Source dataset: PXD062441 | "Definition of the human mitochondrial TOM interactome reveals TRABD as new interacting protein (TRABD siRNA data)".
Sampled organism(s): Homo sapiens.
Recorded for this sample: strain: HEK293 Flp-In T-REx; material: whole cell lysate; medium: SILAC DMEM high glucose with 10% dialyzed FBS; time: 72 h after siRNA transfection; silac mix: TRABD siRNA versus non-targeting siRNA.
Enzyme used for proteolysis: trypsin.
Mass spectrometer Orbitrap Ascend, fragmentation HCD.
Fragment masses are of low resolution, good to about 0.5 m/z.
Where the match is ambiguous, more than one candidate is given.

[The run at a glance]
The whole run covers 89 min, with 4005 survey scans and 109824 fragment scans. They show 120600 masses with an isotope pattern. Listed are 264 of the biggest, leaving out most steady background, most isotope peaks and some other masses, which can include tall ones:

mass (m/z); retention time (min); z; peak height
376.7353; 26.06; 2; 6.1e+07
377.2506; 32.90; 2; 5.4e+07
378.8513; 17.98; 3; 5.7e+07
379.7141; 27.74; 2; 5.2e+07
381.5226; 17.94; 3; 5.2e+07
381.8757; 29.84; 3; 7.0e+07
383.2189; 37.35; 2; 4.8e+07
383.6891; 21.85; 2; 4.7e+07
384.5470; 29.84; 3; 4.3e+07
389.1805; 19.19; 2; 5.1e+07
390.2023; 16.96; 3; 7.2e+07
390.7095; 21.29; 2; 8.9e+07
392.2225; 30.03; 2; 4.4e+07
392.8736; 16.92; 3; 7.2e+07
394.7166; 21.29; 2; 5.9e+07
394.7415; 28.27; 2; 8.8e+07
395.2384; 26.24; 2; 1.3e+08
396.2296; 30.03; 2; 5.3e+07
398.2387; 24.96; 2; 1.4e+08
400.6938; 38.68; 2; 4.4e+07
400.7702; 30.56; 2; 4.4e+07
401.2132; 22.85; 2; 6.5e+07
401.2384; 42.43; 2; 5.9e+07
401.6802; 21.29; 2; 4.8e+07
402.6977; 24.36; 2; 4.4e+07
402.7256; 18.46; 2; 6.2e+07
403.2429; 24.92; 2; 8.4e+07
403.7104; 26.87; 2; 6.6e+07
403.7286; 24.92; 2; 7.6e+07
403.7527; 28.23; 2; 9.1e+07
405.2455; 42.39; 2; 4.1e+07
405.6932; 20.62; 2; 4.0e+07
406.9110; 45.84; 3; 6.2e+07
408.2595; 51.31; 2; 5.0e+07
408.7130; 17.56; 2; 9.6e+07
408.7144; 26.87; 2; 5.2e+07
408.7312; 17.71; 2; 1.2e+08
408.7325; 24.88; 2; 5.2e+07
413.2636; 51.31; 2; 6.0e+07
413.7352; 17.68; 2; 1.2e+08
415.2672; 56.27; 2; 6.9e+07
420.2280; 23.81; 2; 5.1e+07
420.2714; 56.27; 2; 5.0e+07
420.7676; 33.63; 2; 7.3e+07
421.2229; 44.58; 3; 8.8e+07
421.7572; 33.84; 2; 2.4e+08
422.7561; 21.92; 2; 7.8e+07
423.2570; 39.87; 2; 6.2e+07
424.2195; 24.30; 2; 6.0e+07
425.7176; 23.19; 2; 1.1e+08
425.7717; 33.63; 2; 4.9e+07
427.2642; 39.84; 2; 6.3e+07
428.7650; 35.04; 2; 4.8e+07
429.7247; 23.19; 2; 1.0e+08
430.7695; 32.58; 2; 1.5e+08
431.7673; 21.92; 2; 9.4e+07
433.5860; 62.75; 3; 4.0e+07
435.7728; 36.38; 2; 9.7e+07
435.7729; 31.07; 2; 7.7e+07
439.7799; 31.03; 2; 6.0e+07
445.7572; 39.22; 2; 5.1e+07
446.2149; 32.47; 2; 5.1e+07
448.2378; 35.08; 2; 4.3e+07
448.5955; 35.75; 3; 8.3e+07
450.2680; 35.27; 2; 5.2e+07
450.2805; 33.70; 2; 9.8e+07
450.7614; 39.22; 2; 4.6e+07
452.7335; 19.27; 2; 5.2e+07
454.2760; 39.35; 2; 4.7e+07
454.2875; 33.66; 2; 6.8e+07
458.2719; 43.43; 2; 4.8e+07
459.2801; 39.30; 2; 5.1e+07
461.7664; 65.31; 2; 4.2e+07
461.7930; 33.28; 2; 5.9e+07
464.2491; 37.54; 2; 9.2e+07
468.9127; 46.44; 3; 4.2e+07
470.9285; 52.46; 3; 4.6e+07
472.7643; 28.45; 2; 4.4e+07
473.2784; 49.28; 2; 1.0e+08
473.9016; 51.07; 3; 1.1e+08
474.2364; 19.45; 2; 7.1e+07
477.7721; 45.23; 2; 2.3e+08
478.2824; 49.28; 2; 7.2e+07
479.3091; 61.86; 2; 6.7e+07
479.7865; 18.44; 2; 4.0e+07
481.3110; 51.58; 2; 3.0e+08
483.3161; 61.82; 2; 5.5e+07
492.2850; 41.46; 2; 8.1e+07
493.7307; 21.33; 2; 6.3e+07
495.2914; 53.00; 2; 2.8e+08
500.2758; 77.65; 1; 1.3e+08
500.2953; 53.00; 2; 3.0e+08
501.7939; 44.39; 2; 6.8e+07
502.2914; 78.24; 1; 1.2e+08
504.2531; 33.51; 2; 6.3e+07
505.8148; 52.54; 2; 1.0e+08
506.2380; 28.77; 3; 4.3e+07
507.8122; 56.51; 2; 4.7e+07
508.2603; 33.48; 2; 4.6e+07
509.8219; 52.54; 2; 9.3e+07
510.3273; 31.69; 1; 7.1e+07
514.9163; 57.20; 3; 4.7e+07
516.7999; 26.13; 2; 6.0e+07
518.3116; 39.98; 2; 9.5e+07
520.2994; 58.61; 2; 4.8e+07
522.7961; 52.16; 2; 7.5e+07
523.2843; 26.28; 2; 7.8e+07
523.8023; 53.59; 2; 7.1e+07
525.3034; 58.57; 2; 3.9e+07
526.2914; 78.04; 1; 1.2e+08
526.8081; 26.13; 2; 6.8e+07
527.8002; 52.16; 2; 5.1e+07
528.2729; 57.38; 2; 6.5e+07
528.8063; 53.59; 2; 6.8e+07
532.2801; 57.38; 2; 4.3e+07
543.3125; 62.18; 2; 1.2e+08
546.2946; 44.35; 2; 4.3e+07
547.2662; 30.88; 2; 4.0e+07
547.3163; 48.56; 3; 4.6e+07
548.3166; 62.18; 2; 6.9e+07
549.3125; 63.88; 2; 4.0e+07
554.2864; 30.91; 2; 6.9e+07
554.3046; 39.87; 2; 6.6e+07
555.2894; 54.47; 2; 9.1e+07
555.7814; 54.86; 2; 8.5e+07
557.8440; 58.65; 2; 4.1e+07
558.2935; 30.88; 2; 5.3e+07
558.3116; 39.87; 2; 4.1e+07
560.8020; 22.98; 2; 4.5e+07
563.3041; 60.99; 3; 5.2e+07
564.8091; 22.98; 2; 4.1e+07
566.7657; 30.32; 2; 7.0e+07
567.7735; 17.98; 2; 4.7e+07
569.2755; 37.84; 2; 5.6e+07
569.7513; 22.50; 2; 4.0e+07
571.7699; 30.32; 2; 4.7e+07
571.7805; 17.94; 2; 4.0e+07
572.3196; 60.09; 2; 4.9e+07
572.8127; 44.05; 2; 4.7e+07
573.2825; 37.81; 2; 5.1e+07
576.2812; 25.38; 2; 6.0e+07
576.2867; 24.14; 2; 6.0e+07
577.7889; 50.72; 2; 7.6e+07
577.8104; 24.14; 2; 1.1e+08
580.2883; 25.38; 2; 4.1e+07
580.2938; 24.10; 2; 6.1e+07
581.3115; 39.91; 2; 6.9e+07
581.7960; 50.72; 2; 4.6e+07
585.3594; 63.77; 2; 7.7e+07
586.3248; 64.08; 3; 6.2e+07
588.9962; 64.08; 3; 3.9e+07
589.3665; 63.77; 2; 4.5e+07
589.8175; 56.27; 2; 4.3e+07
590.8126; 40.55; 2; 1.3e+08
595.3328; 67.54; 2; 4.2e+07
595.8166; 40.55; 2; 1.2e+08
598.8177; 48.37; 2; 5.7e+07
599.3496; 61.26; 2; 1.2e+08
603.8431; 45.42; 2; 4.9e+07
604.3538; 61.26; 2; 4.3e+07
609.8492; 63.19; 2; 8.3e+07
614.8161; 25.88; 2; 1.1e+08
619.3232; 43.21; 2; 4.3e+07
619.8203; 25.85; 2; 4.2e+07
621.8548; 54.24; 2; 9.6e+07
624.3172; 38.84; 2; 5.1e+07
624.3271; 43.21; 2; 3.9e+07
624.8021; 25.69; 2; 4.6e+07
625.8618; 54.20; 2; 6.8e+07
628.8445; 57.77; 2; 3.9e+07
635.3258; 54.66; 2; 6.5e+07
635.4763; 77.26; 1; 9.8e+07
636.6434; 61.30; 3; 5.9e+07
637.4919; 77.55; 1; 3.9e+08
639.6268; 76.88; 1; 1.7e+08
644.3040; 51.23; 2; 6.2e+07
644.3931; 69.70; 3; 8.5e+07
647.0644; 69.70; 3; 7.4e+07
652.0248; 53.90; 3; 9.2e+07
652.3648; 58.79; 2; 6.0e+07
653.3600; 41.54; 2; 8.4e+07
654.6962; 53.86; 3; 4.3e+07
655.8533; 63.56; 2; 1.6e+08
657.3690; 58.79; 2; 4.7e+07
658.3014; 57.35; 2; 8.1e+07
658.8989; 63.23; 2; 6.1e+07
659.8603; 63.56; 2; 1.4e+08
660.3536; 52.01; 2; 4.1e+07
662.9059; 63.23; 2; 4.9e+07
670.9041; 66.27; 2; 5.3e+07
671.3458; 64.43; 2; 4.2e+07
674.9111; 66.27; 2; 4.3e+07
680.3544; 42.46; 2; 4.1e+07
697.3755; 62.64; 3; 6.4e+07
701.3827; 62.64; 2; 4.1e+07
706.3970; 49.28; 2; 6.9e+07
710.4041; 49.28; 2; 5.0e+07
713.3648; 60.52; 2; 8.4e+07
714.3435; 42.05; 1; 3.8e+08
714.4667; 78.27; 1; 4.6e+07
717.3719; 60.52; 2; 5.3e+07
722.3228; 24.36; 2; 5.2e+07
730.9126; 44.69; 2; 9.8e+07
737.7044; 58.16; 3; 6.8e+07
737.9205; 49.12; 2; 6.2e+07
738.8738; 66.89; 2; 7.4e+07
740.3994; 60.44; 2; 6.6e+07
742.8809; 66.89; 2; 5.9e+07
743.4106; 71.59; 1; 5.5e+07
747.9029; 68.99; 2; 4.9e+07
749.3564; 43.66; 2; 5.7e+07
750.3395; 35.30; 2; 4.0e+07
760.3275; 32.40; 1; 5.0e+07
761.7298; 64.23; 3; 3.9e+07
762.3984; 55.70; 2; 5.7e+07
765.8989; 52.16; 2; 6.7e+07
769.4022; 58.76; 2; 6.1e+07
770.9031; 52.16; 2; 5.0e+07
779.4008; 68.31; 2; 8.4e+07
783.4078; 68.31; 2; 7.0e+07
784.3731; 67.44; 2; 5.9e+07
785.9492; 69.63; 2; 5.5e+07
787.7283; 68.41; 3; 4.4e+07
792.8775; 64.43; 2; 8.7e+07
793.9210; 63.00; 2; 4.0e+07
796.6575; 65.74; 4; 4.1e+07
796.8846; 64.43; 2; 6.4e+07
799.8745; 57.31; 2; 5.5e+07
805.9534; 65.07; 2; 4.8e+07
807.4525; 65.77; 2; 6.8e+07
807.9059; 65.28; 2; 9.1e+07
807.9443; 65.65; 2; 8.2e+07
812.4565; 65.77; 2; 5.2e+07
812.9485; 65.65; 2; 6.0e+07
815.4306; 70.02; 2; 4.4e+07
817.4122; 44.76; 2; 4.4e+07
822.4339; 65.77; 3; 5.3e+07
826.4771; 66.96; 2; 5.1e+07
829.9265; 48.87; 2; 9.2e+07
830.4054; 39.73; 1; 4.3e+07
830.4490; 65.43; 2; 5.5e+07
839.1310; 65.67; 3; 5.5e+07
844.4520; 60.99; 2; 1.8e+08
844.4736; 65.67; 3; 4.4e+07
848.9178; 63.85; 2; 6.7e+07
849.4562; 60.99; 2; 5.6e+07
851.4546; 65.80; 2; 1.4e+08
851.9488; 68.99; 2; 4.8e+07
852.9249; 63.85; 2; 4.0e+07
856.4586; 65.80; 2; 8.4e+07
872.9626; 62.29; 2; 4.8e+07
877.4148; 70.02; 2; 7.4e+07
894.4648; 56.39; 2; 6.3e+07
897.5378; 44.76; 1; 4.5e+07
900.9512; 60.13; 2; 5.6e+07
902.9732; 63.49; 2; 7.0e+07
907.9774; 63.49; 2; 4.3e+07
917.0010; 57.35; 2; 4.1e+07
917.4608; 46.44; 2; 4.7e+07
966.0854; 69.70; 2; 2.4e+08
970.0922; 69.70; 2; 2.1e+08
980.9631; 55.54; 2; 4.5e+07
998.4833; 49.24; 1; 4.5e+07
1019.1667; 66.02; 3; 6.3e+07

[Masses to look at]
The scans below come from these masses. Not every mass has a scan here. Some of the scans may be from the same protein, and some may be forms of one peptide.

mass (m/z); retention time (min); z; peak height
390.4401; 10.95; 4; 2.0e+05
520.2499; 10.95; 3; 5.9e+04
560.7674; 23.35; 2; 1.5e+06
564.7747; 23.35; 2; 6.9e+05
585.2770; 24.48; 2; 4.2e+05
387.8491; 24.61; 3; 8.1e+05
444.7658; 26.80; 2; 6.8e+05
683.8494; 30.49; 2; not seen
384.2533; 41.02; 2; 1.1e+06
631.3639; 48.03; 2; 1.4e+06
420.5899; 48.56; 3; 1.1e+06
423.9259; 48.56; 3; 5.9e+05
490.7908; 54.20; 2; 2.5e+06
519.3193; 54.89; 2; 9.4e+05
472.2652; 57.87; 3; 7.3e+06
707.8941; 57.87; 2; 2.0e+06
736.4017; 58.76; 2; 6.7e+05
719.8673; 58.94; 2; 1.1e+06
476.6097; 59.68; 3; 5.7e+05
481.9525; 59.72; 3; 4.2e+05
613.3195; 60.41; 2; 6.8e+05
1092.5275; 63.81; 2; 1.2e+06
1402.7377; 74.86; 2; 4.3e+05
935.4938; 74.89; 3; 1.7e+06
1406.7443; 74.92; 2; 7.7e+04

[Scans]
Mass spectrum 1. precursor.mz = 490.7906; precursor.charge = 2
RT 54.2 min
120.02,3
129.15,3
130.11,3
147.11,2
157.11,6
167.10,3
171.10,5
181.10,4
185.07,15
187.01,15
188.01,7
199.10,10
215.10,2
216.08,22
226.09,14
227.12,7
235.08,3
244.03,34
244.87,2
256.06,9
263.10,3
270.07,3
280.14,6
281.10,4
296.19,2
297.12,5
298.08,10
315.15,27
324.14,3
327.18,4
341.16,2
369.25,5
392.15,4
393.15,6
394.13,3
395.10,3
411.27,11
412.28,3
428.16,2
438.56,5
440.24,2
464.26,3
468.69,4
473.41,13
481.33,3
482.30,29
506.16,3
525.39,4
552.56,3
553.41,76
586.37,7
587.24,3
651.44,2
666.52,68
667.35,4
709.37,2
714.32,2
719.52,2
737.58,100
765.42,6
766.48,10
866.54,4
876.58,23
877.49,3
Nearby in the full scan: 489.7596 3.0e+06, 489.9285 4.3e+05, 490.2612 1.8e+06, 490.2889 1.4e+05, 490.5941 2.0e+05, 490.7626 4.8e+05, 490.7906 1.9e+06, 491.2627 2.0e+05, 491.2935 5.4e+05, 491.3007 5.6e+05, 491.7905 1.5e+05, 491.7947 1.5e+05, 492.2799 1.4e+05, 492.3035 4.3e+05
Ion assignments:
  185.07 y1 +R[+10.0083]
  411.27 y3 +LL
  482.30 y4 +A
  553.41 y5 +A
  666.52 y6 +L
  737.58 y7 +A
  369.25 y7(2+)
  866.54 y8 +E
  244.03 b2 +NE
  315.15 b3 +A
  428.16 b4 +L
  167.10 y1-H2O
  280.14 y2-H2O
  464.26 y4-H2O
  226.09 b2-H2O
  297.12 b3-H2O
  298.08 b3-NH3
  216.08 a2
  412.28 y3 iso1
  667.35 y6 iso1
Suggested sequence: NEALAALLR[+10.0083]
Confidence: confident, 99%

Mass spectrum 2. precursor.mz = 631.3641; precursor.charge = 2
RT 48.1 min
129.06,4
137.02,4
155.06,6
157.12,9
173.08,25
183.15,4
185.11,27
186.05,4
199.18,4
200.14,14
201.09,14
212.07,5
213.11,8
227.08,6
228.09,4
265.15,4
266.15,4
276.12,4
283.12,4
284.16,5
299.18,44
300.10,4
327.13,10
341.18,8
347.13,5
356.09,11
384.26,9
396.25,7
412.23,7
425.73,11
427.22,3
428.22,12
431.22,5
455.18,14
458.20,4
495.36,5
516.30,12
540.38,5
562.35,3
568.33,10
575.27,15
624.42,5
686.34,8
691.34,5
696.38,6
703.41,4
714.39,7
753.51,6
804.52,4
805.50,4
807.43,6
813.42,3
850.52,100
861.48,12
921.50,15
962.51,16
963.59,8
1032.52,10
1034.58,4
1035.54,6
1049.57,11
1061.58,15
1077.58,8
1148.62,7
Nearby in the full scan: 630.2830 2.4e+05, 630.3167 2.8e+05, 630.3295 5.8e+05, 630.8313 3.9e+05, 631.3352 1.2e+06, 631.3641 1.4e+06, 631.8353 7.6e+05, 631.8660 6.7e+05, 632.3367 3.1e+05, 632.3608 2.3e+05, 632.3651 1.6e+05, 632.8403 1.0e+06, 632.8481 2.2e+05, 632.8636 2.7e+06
Ion assignments:
  155.06 y1 +K[+8.0142]
  283.12 y2 +Q
  396.25 y3 +I
  495.36 y4 +V
  624.42 y5 +E
  753.51 y6 +E
  850.52 y7 +P
  425.73 y7(2+)
  1077.58 y9 +NL
  1148.62 y10 +A
  575.27 y10(2+)
  185.11 b2 +LA
  299.18 b3 +N
  412.23 b4 +L
  137.02 y1-H2O
  265.15 y2-H2O
  266.15 y2-NH3
  962.51 b9-NH3
  157.12 a2
  384.26 a4
Suggested sequence: LANLPEEVIQK[+8.0142]
Confidence: confident, 99%

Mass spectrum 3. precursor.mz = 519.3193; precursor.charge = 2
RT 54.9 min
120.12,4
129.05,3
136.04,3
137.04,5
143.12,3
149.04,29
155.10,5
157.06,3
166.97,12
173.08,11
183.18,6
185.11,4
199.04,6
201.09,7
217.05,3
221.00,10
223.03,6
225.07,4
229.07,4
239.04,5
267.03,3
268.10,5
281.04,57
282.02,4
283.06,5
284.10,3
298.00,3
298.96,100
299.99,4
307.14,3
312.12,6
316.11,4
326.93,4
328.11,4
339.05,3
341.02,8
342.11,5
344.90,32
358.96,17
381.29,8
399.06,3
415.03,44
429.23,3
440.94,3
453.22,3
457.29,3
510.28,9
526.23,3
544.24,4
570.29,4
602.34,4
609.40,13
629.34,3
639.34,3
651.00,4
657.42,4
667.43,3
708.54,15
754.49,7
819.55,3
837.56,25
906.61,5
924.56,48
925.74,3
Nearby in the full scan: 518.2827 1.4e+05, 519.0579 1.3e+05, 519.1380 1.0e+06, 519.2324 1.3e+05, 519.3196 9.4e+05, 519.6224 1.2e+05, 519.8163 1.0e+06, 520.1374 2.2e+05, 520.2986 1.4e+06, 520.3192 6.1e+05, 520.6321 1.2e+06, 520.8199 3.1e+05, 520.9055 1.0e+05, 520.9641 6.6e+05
Ion assignments:
  155.10 y1 +K[+8.0142]
  381.29 y3 +LL
  609.40 y5 +VE
  708.54 y6 +V
  837.56 y7 +E
  924.56 y8 +S
  201.09 b2 +IS
  429.23 b4 +EV
  657.42 b6 +VE
  819.55 y7-H2O
  906.61 y8-H2O
  183.18 b2-H2O
  312.12 b3-H2O
  639.34 b6-H2O
  173.08 a2
  629.34 a6
  925.74 y8 iso1
Suggested sequence: ISEVVELLK[+8.0142]
Confidence: confident, 99%

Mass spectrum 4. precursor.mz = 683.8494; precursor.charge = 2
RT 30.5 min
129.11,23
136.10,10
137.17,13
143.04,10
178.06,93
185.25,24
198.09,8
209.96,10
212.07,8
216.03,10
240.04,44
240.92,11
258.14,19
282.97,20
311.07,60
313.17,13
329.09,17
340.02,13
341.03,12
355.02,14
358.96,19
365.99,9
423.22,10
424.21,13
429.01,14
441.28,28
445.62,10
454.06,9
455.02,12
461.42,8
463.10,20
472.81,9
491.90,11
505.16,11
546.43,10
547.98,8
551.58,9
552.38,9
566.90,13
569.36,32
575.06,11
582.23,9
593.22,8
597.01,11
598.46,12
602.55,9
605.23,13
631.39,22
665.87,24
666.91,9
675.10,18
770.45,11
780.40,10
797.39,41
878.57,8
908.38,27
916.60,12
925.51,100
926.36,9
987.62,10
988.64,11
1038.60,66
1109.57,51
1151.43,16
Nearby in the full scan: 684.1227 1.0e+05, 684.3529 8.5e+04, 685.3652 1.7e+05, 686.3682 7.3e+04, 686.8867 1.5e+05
Ion assignments:
  185.25 y1 +R[+10.0083]
  313.17 y2 +Q
  441.28 y3 +Q
  569.36 y4 +Q
  797.39 y6 +DL
  925.51 y7 +Q
  1038.60 y8 +L
  1109.57 y9 +A
  258.14 b2 +EQ
  329.09 b3 +A
  423.22 y3-H2O
  240.04 b2-H2O
  311.07 b3-H2O
  770.45 a7
  424.21 b4-H2O or y3-NH3
  780.40 b7-H2O or y6-NH3
  675.10 precursor-H2O(2+)
  926.36 y7 iso1
Suggested sequence: EQALQDLQQQR[+10.0083]
Confidence: confident, 99%

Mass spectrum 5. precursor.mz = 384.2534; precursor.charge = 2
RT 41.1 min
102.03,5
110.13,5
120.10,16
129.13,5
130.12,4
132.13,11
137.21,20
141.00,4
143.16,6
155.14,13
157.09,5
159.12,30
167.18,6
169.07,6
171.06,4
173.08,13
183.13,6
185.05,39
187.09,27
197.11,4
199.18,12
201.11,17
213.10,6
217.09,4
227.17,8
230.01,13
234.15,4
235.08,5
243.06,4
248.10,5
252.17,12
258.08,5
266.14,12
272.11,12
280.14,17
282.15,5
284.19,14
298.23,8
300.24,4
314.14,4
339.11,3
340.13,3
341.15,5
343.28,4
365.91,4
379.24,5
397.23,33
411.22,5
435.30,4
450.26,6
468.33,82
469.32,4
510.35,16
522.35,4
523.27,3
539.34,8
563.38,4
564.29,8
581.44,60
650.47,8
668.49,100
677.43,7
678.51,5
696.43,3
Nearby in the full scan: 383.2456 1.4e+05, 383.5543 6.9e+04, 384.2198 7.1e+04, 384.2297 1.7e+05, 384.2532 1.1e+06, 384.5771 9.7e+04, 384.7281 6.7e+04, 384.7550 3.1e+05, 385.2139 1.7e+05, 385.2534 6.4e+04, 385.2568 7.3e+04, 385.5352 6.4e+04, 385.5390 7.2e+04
Ion assignments:
  185.05 y1 +R[+10.0083]
  298.23 y2 +L
  397.23 y3 +V
  468.33 y4 +A
  581.44 y5 +I
  668.49 y6 +S
  187.09 b2 +VS
  300.24 b3 +I
  167.18 y1-H2O
  280.14 y2-H2O
  379.24 y3-H2O
  563.38 y5-H2O
  650.47 y6-H2O
  169.07 b2-H2O
  282.15 b3-H2O
  159.12 a2
  272.11 a3
  343.28 a4
  469.32 y4 iso1
Suggested sequence: VSIAVLR[+10.0083]
Confidence: confident, 99%

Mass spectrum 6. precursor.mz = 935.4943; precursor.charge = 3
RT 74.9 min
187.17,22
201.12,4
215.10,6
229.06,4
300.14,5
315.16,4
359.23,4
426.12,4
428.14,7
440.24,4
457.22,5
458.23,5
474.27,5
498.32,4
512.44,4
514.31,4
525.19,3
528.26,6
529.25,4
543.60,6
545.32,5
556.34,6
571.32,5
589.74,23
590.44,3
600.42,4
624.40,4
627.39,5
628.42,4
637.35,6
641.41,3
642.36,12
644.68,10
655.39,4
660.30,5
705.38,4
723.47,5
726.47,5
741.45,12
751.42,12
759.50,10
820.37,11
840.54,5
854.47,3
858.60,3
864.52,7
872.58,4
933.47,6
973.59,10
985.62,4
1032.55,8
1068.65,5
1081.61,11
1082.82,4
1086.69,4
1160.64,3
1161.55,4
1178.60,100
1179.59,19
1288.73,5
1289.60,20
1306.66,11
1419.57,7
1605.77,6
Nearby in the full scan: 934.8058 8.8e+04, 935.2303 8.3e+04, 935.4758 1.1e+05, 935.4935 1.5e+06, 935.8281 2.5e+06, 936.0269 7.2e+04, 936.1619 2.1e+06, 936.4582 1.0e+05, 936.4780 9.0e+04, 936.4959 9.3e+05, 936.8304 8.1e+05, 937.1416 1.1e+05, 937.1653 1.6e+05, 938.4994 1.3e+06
Ion assignments:
  359.23 y3 +LVK
  474.27 y4 +D
  637.35 y5 +Y
  751.42 y6 +N
  864.52 y7 +I
  1081.61 y9 +GC[+57.0215]
  1178.60 y10 +P
  589.74 y10(2+)
  1306.66 y11 +Q
  1605.77 y14 +DAI
  215.10 b2 +TI
  660.30 b7
  759.50 b8 +V
  858.60 b9 +V
  973.59 b10 +D
  1086.69 b11 +L
  1160.64 y10-H2O
  1161.55 y10-NH3
  1288.73 y11-H2O
  1289.60 y11-NH3
  458.23 b5-H2O
  571.32 b6-H2O
  642.36 b7-H2O
  741.45 b8-H2O
  840.54 b9-H2O
  1068.65 b11-H2O
  187.17 a2
  1179.59 y10 iso1
Suggested sequence: TISSSLAVVDLIDAIQPGC[+57.0215]INYDLVK
Confidence: confident, 99%

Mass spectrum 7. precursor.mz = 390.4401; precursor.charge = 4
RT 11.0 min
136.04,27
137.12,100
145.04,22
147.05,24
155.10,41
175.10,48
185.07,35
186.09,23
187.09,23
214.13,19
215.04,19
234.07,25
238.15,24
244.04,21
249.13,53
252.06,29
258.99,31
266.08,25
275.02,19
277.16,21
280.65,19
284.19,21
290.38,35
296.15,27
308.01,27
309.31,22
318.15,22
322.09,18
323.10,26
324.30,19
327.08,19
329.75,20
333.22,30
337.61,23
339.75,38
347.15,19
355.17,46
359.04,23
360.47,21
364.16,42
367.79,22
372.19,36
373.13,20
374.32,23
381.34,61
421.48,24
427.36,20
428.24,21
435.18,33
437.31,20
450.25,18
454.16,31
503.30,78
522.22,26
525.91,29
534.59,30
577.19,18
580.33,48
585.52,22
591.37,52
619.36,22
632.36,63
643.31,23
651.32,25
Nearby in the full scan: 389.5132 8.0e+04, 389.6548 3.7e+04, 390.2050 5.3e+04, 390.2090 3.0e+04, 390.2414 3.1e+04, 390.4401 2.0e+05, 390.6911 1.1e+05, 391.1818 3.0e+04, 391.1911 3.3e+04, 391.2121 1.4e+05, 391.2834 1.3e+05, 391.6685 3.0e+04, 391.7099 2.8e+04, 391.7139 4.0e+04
Ion assignments:
  155.10 y1 +K[+8.0142]
  454.16 y4 +NNA
  591.37 y5 +H
  145.04 b2 +SG
  258.99 b3 +N
  372.19 b4 +L
  359.04 b7(2+) +TED
  137.12 y1-H2O
Suggested sequence: SGNLTEDDK[+8.0142]HNNAK[+8.0142]
Confidence: confident, 99%

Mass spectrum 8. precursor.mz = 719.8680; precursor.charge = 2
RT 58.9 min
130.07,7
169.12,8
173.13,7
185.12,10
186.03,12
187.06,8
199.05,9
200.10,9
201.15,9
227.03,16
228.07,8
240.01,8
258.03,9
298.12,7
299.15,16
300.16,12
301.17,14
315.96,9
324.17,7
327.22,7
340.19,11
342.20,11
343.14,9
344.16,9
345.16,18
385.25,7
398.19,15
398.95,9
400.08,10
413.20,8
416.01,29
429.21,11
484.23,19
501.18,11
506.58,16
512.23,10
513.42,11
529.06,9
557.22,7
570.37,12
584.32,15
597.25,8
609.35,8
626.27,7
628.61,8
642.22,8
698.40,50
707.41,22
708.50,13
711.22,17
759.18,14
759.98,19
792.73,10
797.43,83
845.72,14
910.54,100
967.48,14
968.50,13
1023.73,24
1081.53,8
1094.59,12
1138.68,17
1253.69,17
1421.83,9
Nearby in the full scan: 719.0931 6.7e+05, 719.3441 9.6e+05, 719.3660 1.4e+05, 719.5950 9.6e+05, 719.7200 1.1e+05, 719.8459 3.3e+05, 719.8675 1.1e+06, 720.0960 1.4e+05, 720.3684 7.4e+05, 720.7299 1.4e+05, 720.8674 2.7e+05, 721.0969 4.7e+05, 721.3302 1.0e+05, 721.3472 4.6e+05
Ion assignments:
  185.12 y1 +R[+10.0083]
  299.15 y2 +N
  584.32 y4 +WV
  698.40 y5 +N
  797.43 y6 +V
  910.54 y7 +I
  1023.73 y8 +I
  1138.68 y9 +D
  1253.69 y10 +D
  186.03 b2 +AN
  301.17 b3 +D
  416.01 b4 +D
  642.22 b6 +II
  169.12 b2-NH3
  512.23 b5-NH3
  501.18 a5
  398.19 b4-H2O or y3
Suggested sequence: ANDDIIVNWVNR[+10.0083]
Confidence: confident, 99%

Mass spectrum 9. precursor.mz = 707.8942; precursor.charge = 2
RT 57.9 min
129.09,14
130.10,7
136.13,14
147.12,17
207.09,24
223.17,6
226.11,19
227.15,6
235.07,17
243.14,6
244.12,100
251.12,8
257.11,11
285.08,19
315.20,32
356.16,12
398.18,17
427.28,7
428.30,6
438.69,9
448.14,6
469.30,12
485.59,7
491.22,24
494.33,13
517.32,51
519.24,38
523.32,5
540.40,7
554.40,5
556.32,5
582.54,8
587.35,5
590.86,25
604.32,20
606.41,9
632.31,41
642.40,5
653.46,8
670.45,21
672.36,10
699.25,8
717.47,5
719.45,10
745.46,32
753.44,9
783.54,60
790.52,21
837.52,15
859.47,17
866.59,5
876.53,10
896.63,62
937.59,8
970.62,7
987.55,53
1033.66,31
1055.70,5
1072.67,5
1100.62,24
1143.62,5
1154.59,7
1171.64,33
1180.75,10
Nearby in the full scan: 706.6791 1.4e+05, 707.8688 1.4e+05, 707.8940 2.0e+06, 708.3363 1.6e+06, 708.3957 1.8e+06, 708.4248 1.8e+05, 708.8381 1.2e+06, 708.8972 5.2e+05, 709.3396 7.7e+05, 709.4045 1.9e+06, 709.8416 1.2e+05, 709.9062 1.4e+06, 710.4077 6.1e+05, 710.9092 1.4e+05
Ion assignments:
  147.12 y1 +K
  244.12 y2 +P
  315.20 y3 +A
  428.30 y4 +I
  556.32 y5 +Q
  670.45 y6 +N
  783.54 y7 +L
  896.63 y8 +L
  1033.66 y9 +H
  517.32 y9(2+)
  1180.75 y10 +F
  590.86 y10(2+)
  672.36 y11(2+) +Y
  235.07 b2 +AY
  519.24 b4 +FH
  632.31 b5 +L
  745.46 b6 +L
  859.47 b7 +N
  987.55 b8 +Q
  494.33 b8(2+)
  1100.62 b9 +I
  1171.64 b10 +A
  129.09 y1-H2O
  226.11 y2-H2O
  653.46 y6-NH3
  970.62 b8-NH3
  1154.59 b10-NH3
  207.09 a2
  491.22 a4
  604.32 a5
  717.47 a6
  1072.67 a9
  1143.62 a10
  699.25 precursor-H2O(2+)
  136.13 immonium Y
Suggested sequence: AYFHLLNQIAPK
Confidence: confident, 99%

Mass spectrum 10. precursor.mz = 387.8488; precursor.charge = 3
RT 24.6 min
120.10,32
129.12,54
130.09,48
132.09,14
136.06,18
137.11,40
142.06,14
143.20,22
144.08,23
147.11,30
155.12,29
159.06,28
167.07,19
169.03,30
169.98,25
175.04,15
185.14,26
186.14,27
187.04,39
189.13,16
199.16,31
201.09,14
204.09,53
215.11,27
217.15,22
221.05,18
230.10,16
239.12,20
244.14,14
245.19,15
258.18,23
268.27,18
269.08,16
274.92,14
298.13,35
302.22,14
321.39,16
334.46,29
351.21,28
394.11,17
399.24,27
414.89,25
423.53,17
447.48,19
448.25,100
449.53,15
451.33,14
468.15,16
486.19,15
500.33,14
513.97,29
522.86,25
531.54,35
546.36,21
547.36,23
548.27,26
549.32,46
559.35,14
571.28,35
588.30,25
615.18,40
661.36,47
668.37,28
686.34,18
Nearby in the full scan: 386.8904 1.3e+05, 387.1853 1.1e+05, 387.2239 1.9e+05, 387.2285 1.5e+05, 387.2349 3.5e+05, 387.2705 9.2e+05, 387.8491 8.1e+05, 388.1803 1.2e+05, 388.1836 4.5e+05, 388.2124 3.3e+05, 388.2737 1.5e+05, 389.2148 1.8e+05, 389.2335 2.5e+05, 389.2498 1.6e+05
Ion assignments:
  147.11 y1 +K
  204.09 y2 +G
  351.21 y3 +F
  448.25 y4 +P
  549.32 y5 +T
  686.34 y6 +H
  531.54 y9(2+) +DTC[+57.0215]
  215.11 b2 +VD
  129.12 y1-H2O
  186.14 y2-H2O
  187.04 a2
  298.13 b3-H2O or b5-H2O(2+)
  120.10 immonium F
Suggested sequence: VDTC[+57.0215]HTPFGK
Confidence: confident, 99%

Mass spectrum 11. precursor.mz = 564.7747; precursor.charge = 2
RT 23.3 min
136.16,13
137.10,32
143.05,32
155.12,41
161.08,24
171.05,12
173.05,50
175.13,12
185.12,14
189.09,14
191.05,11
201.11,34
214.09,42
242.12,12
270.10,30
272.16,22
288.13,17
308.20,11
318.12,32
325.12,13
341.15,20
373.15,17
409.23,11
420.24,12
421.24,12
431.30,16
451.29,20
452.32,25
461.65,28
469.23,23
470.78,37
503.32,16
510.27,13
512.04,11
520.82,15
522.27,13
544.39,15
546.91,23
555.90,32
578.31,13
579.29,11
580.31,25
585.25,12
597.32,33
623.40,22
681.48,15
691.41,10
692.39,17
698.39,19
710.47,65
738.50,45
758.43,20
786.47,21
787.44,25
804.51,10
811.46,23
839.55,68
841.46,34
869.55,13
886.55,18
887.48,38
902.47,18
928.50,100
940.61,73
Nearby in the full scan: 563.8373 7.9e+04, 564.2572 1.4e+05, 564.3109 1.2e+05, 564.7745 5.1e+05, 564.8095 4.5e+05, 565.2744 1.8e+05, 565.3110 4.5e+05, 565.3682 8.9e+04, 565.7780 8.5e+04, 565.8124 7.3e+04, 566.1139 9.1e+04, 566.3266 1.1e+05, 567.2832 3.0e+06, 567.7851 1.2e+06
Ion assignments:
  155.12 y1 +K[+8.0142]
  341.15 y3 +AD
  469.23 y4 +Q
  597.32 y5 +Q
  710.47 y6 +L
  841.46 y7 +M
  421.24 y7(2+)
  928.50 y8 +S
  201.11 b2 +AE
  288.13 b3 +S
  137.10 y1-H2O
  451.29 y4-H2O
  580.31 y5-NH3
  692.39 y6-H2O
  173.05 a2
  270.10 b3-H2O or y2
  555.90 precursor-H2O(2+)
Suggested sequence: AESMLQQADK[+8.0142]
Confidence: confident, 99%

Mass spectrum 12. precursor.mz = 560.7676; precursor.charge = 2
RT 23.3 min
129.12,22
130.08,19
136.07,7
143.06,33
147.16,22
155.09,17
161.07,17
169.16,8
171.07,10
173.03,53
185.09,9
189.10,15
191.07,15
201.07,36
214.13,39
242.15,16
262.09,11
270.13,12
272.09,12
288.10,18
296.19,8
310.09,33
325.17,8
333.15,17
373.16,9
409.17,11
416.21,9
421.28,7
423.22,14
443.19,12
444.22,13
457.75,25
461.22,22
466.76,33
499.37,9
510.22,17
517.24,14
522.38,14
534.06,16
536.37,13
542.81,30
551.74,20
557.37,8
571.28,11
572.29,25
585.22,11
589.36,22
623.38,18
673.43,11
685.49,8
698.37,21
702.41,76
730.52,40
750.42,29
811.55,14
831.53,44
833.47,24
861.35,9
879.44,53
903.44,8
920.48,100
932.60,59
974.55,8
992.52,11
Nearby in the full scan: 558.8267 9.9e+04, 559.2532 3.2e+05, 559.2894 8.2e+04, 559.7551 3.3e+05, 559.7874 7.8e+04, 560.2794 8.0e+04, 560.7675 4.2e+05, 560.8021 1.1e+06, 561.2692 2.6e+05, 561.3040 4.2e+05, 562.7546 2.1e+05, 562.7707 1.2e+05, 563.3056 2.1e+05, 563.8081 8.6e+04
Relative to scan 11, this peptide measures about 8.01 Da lighter. Recurring here: scan 11's b2 and b3. Shifted by that mass: that scan's y1 to 147.16, y3 to 333.15, y4 to 461.22, y5 to 589.36, y6 to 702.41.
Ion assignments:
  147.16 y1 +K
  262.09 y2 +D
  333.15 y3 +A
  461.22 y4 +Q
  589.36 y5 +Q
  702.41 y6 +L
  833.47 y7 +M
  920.48 y8 +S
  201.07 b2 +AE
  288.10 b3 +S
  974.55 b9
  129.12 y1-H2O
  444.22 y4-NH3
  571.28 y5-H2O
  572.29 y5-NH3
  685.49 y6-NH3
  903.44 y8-NH3
  270.13 b3-H2O
  173.03 a2
  551.74 precursor-H2O(2+)
Suggested sequence: AESMLQQADK
Confidence: confident, 99%

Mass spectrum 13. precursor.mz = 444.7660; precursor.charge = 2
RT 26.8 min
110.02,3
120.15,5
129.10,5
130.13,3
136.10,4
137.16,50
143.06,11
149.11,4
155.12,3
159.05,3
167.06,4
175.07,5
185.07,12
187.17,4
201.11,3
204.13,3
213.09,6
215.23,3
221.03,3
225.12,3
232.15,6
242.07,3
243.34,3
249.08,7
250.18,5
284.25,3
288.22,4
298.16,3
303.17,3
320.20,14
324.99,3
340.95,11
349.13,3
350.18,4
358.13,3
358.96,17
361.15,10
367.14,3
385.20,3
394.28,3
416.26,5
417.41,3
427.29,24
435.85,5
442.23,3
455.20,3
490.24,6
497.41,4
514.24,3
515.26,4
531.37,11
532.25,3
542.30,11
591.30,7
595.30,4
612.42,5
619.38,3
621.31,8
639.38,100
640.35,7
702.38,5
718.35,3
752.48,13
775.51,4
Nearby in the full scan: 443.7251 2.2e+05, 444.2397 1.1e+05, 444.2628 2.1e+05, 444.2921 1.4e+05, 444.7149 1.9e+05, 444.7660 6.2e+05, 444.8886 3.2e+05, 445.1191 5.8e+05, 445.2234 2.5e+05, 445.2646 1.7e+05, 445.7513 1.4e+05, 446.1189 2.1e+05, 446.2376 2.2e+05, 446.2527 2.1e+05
Ion assignments:
  185.07 y1 +R[+10.0083]
  427.29 y3 +LE
  542.30 y4 +D
  639.38 y5 +P
  320.20 y5(2+)
  752.48 y6 +L
  621.31 y5-H2O
  640.35 y5 iso1
Suggested sequence: K[+8.0142]LPDLER[+10.0083]
Confidence: fairly confident, 90%
Alternative assignments: K[+8.0142]LPDIER[+10.0083] [doubtful, 5%]
Mass alone cannot separate the I and L versions.

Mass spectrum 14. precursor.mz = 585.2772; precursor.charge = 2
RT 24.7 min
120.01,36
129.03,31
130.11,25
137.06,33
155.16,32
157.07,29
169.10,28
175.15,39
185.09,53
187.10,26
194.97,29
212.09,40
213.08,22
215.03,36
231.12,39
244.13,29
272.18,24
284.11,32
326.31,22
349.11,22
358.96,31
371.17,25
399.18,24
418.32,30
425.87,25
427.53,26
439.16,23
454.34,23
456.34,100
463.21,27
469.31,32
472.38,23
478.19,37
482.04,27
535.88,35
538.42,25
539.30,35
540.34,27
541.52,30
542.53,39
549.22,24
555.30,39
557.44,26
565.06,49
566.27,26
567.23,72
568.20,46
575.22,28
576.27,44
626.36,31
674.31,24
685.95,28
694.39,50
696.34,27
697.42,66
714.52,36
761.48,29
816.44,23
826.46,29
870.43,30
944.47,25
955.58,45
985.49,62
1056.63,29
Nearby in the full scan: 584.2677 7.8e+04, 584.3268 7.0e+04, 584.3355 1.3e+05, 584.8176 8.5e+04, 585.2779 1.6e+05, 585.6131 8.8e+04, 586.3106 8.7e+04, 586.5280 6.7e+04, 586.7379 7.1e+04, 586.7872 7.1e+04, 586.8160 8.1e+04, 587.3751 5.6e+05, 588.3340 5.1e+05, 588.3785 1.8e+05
Against scan 10, this peptide measures about 8.02 Da heavier. Recurring here: that scan's b2. Moved by the same mass: that scan's y1 to 155.16, y2 to 212.09, y4 to 456.34, y5 to 557.44, y6 to 694.39.
Ion assignments:
  155.16 y1 +K[+8.0142]
  212.09 y2 +G
  456.34 y4 +PF
  557.44 y5 +T
  694.39 y6 +H
  955.58 y8 +TC[+57.0215]
  478.19 y8(2+)
  535.88 y9(2+) +D
  215.03 b2 +VD
  137.06 y1-H2O
  696.34 b6-H2O
  187.10 a2
  576.27 precursor-H2O(2+)
  120.01 immonium F
Suggested sequence: VDTC[+57.0215]HTPFGK[+8.0142]
Confidence: confident, 99%

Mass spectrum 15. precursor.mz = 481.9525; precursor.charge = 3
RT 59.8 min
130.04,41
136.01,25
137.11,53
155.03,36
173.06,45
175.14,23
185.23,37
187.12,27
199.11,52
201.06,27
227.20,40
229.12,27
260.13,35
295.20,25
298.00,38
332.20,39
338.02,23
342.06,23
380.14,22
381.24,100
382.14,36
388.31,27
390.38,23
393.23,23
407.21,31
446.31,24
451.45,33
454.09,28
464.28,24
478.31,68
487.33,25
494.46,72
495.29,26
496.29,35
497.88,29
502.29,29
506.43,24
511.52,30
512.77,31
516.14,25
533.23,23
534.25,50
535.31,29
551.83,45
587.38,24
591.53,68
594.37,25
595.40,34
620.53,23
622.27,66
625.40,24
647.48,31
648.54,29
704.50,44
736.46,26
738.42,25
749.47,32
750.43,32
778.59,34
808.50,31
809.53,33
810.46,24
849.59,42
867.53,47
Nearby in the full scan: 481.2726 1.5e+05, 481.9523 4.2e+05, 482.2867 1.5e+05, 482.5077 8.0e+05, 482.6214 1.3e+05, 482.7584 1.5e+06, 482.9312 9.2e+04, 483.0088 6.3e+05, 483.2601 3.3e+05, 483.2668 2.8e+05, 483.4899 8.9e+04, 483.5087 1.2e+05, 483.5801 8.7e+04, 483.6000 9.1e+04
Ion assignments:
  155.03 y1 +K[+8.0142]
  381.24 y3 +PE
  494.46 y4 +L
  625.40 y5 +M
  738.42 y6 +L
  867.53 y7 +E
  551.83 y9(2+) +K[+8.0142]V
  227.20 b2 +LL
  478.31 b4 +DK[+8.0142]
  137.11 y1-H2O
  199.11 a2
  382.14 y3 iso1
  495.29 y4 iso1
Suggested sequence: LLDK[+8.0142]VELMLPEK[+8.0142]
Confidence: confident, 99%

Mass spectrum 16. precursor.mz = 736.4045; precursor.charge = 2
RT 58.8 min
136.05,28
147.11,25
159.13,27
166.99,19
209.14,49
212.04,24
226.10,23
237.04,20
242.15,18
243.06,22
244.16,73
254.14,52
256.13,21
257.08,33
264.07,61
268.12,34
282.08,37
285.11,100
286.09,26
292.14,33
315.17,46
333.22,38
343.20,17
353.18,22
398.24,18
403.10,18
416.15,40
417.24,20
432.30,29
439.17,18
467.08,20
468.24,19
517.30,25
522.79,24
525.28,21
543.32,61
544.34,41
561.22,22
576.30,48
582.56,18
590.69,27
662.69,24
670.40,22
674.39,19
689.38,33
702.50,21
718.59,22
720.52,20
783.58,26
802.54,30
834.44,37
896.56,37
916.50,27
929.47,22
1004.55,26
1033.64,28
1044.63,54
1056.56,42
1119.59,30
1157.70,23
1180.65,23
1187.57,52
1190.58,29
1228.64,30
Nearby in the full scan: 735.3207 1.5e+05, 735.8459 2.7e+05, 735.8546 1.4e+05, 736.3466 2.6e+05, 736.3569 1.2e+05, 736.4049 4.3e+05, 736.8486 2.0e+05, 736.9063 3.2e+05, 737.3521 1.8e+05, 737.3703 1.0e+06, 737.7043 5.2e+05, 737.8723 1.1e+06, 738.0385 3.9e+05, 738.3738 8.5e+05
Compared with scan 9, the neutral mass is about 57.02 Da heavier. Shared peaks include scan 9's y2, y3, y6, y7, y8, y9, y9(2+) and y10. Moved by the same mass: scan 9's b2 to 292.14, b4 to 576.30, b5 to 689.38, b6 to 802.54, b7 to 916.50.
Ion assignments:
  147.11 y1 +K
  244.16 y2 +P
  315.17 y3 +A
  670.40 y6 +NQI
  783.58 y7 +L
  896.56 y8 +L
  1033.64 y9 +H
  517.30 y9(2+)
  1180.65 y10 +F
  292.14 b2 +[+57.0215]-AY
  439.17 b3 +F
  576.30 b4 +H
  689.38 b5 +L
  802.54 b6 +L
  916.50 b7 +N
  1044.63 b8 +Q
  522.79 b8(2+)
  1157.70 b9 +I
  1228.64 b10 +A
  226.10 y2-H2O
  264.07 a2
  136.05 immonium Y
Suggested sequence: [+57.0215]-AYFHLLNQIAPK
Confidence: tentative, 60%

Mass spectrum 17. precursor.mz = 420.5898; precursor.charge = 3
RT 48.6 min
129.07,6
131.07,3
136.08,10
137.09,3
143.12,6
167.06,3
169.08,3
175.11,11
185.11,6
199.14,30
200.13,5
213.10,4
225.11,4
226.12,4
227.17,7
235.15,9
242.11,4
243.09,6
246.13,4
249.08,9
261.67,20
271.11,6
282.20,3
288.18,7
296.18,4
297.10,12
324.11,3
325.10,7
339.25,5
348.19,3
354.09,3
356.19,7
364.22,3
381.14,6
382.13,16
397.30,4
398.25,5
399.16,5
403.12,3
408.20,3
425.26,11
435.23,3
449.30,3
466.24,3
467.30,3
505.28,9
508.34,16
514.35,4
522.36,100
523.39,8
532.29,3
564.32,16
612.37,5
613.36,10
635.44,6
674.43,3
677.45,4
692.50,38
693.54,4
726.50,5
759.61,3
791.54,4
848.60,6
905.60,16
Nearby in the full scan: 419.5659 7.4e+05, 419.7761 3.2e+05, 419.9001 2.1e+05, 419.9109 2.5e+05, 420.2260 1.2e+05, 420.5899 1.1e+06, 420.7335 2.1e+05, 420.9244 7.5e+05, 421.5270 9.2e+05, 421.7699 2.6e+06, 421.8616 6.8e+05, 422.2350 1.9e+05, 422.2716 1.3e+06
Ion assignments:
  175.11 y1 +R
  288.18 y2 +I
  425.26 y3 +H
  522.36 y4 +P
  261.67 y4(2+)
  635.44 y5 +I
  692.50 y6 +G
  791.54 y7 +V
  848.60 y8 +G
  905.60 y9 +G
  227.17 b2 +IL
  235.15 b5(2+) +QGG
  505.28 y4-NH3
  199.14 a2
  523.39 y4 iso1
  693.54 y6 iso1
Suggested sequence: ILQGGVGIPHIR
Confidence: confident, 99%

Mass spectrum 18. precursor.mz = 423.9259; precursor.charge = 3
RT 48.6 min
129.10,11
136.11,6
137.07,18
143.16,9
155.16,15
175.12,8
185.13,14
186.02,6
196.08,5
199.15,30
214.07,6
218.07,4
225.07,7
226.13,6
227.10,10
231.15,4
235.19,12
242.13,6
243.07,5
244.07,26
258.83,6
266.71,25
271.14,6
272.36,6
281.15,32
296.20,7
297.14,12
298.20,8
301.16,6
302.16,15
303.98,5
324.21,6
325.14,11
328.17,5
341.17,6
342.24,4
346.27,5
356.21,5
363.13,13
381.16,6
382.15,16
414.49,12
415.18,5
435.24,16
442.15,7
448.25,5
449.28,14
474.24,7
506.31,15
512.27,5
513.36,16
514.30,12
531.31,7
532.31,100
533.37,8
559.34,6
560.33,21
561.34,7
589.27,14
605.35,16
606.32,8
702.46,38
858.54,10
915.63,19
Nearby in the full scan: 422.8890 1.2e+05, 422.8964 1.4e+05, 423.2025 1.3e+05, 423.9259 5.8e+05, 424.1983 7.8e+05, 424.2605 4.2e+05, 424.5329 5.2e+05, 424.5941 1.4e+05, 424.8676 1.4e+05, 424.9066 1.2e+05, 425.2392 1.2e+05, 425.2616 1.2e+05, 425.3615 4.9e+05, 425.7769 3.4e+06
Relative to scan 17, this peptide measures about 10.01 Da heavier. The peaks in common include scan 17's b2. Shifted by that mass, divided by the ion's charge: that scan's y1 to 185.13, y2 to 298.20, y3 to 435.24, y4 to 532.31, y4(2+) to 266.71.
Ion assignments:
  185.13 y1 +R[+10.0083]
  298.20 y2 +I
  435.24 y3 +H
  532.31 y4 +P
  266.71 y4(2+)
  702.46 y6 +GI
  858.54 y8 +GV
  915.63 y9 +G
  227.10 b2 +IL
  281.15 y2-NH3
  199.15 a2
  235.19 b5(2+) or y6(3+)
  533.37 y4 iso1
Suggested sequence: ILQGGVGIPHIR[+10.0083]
Confidence: confident, 99%

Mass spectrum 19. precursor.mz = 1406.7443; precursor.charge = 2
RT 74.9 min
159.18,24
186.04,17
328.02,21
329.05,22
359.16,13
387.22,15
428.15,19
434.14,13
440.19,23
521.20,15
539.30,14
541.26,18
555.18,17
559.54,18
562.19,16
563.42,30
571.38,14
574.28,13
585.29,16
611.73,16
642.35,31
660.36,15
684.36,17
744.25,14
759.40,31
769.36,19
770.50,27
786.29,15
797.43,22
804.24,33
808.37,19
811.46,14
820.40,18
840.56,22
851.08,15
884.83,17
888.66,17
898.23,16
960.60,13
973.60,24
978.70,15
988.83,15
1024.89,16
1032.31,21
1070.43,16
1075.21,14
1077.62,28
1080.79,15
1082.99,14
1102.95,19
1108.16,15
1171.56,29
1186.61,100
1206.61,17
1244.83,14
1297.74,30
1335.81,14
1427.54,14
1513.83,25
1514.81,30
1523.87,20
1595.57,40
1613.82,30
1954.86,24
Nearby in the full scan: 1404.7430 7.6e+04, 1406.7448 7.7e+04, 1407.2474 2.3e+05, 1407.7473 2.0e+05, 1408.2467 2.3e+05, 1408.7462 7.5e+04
Compared with scan 6, the neutral mass is about 8.01 Da heavier. Shared peaks include scan 6's b7 and b10. Shifted by that mass: scan 6's y10 to 1186.61, y14 to 1613.82.
Ion assignments:
  1186.61 y10
  1613.82 y14
  1954.86 y17 +DLI
  660.36 b7
  973.60 b10 +VVD
  571.38 b6-H2O
  642.35 b7-H2O
  840.56 b9-H2O
  759.40 y6 or b8
Suggested sequence: TISSSLAVVDLIDAIQPGC[+57.0215]INYDLVK[+8.0142]
Confidence: leaning, 80%

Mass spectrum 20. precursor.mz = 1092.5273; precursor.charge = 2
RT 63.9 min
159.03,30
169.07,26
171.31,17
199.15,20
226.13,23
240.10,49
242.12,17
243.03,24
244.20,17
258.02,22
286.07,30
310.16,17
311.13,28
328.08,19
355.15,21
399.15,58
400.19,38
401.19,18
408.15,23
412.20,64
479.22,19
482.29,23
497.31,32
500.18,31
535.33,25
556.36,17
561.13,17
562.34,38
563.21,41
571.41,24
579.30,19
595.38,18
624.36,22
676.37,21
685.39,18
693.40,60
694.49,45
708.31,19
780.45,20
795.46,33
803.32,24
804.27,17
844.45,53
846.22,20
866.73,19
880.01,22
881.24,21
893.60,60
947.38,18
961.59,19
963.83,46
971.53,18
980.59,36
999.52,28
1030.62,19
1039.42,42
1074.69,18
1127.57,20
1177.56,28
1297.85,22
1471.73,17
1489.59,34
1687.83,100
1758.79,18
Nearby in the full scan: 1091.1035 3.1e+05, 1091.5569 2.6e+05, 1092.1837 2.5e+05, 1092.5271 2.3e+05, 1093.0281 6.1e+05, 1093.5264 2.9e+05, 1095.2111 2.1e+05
Ion assignments:
  226.13 y2 +AK[+8.0142]
  412.20 y3 +W
  624.36 y5 +LV
  893.60 y8 +PGD
  980.59 y9 +S
  1127.57 y10 +F
  1489.59 y13 +SC[+57.0215]D
  1687.83 y15 +PT
  844.45 y15(2+)
  1758.79 y16 +A
  880.01 y16(2+)
  963.83 y18(2+) +PA
  999.52 y19(2+) +A
  355.15 b4
  497.31 b6 +AA
  1471.73 y13-H2O
  169.07 b2-H2O
  240.10 b3-H2O
  408.15 b5-H2O
  479.22 b6-H2O
  1039.42 b11-H2O
  159.03 immonium W
Suggested sequence: SVAPAAPTSC[+57.0215]DFSPGDLVWAK[+8.0142]
Confidence: confident, 99%

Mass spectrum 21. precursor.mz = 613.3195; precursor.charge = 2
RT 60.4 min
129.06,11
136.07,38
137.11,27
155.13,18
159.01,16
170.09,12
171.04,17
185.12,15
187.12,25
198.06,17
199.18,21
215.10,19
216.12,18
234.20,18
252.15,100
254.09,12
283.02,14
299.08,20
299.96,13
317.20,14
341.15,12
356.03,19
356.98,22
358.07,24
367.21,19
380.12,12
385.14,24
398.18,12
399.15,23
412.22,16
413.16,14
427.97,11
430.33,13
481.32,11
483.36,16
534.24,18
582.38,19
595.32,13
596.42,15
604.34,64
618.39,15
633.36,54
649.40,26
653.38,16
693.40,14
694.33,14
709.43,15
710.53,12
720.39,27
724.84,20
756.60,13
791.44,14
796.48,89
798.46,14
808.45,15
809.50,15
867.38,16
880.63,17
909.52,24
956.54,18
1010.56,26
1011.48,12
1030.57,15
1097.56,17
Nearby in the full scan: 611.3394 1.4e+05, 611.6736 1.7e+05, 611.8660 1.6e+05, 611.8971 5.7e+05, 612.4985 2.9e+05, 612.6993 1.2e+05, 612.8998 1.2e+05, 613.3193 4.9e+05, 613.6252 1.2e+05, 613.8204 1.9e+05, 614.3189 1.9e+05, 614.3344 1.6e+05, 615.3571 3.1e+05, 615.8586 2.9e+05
Ion assignments:
  155.13 y1 +K[+8.0142]
  252.15 y2 +P
  633.36 y5 +SFF
  796.48 y6 +Y
  909.52 y7 +L
  1010.56 y8 +T
  1097.56 y9 +S
  216.12 b2 +QS
  317.20 b3 +T
  430.33 b4 +L
  234.20 y2-H2O
  198.06 b2-H2O
  199.18 b2-NH3
  299.08 b3-H2O
  412.22 b4-H2O
  956.54 b8-H2O
  399.15 y3 or y6(2+)
  604.34 precursor-H2O(2+)
  136.07 immonium Y
  1011.48 y8 iso1
Suggested sequence: QSTLYSFFPK[+8.0142]
Confidence: confident, 99%

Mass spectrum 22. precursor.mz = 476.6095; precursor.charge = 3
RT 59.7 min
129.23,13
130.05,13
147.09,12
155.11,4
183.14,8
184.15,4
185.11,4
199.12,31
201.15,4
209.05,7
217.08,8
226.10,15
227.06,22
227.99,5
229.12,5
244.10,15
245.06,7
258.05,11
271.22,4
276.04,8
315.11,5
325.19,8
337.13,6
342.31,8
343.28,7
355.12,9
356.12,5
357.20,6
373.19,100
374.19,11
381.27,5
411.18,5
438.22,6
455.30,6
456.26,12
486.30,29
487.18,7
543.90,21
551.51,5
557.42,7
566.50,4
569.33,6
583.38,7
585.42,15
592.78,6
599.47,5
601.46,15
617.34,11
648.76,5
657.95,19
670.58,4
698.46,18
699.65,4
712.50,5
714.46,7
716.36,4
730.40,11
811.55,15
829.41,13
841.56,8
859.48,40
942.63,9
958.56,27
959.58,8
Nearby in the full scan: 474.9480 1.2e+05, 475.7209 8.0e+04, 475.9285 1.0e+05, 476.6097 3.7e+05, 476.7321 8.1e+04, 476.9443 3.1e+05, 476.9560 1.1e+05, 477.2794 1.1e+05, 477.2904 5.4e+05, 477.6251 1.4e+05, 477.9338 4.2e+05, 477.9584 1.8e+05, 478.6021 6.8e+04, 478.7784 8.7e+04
Ion assignments:
  147.09 y1 +K
  373.19 y3 +PE
  486.30 y4 +L
  617.34 y5 +M
  730.40 y6 +L
  859.48 y7 +E
  958.56 y8 +V
  543.90 y9(2+) +K
  601.46 y10(2+) +D
  657.95 y11(2+) +L
  342.31 b3 +LLD
  569.33 b5 +KV
  698.46 b6 +E
  811.55 b7 +L
  942.63 b8 +M
  130.05 y1-NH3
  258.05 y2-H2O
  355.12 y3-H2O
  199.12 a2
  374.19 y3 iso1
  487.18 y4 iso1
  699.65 b6 iso1
  959.58 y8 iso1
Suggested sequence: LLDKVELMLPEK
Confidence: confident, 99%

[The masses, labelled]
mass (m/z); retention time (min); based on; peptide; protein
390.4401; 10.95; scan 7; SGNLTEDDK[+8.0142]HNNAK[+8.0142]; PLS3
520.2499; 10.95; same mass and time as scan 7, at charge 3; SGNLTEDDK[+8.0142]HNNAK[+8.0142]; PLS3
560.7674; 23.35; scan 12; AESMLQQADK; PLS3
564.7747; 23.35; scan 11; AESMLQQADK[+8.0142]; PLS3
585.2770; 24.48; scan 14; VDTC[+57.0215]HTPFGK[+8.0142]; MSH6
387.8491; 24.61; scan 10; VDTC[+57.0215]HTPFGK; MSH6
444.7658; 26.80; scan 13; K[+8.0142]LPDLER[+10.0083]; MSH6 (or a close relative)
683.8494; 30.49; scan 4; EQALQDLQQQR[+10.0083]; EEA1
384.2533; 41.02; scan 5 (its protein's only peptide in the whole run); VSIAVLR[+10.0083]; MAP2K2 (rests on one peptide)
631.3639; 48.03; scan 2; LANLPEEVIQK[+8.0142]; MSH6
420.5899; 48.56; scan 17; ILQGGVGIPHIR; CSNK1A1
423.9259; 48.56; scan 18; ILQGGVGIPHIR[+10.0083]; CSNK1A1
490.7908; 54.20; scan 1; NEALAALLR[+10.0083]; PLS3
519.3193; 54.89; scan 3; ISEVVELLK[+8.0142]; MSH6
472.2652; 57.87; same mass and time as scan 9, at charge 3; AYFHLLNQIAPK; PLS3 (or a close relative)
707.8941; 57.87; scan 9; AYFHLLNQIAPK; PLS3 (or a close relative)
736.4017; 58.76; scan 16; [+57.0215]-AYFHLLNQIAPK (uncertain); PLS3 (or a close relative), if the peptide is right
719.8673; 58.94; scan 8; ANDDIIVNWVNR[+10.0083]; PLS3
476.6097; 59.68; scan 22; LLDKVELMLPEK; MPC2
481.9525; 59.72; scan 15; LLDK[+8.0142]VELMLPEK[+8.0142]; MPC2
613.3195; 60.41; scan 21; QSTLYSFFPK[+8.0142]; MSH6
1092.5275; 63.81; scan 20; SVAPAAPTSC[+57.0215]DFSPGDLVWAK[+8.0142]; MSH6
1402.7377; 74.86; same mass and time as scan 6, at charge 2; TISSSLAVVDLIDAIQPGC[+57.0215]INYDLVK; PLS3
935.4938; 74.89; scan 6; TISSSLAVVDLIDAIQPGC[+57.0215]INYDLVK; PLS3
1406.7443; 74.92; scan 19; TISSSLAVVDLIDAIQPGC[+57.0215]INYDLVK[+8.0142] (uncertain); PLS3, if the peptide is right

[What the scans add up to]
- Scans 1, 6, 7, 8, 9, 11 and 12: 6 peptides of Plastin-3 (PLS3, P13797). These scans cover residues 248-256, 301-312, 337-346, 519-530 and 548-587 of its 630 residues. 1 of the peptides could also come from a close relative. Scans 16 and 19 may belong here too.
- Scans 2, 3, 10, 13, 14, 20 and 21: 6 peptides of DNA mismatch repair protein Msh6 (MSH6, P52701). These scans cover residues 4-13, 79-99, 762-771, 805-820 and 1305-1315 of its 1360 residues. 1 of the peptides could also come from a close relative.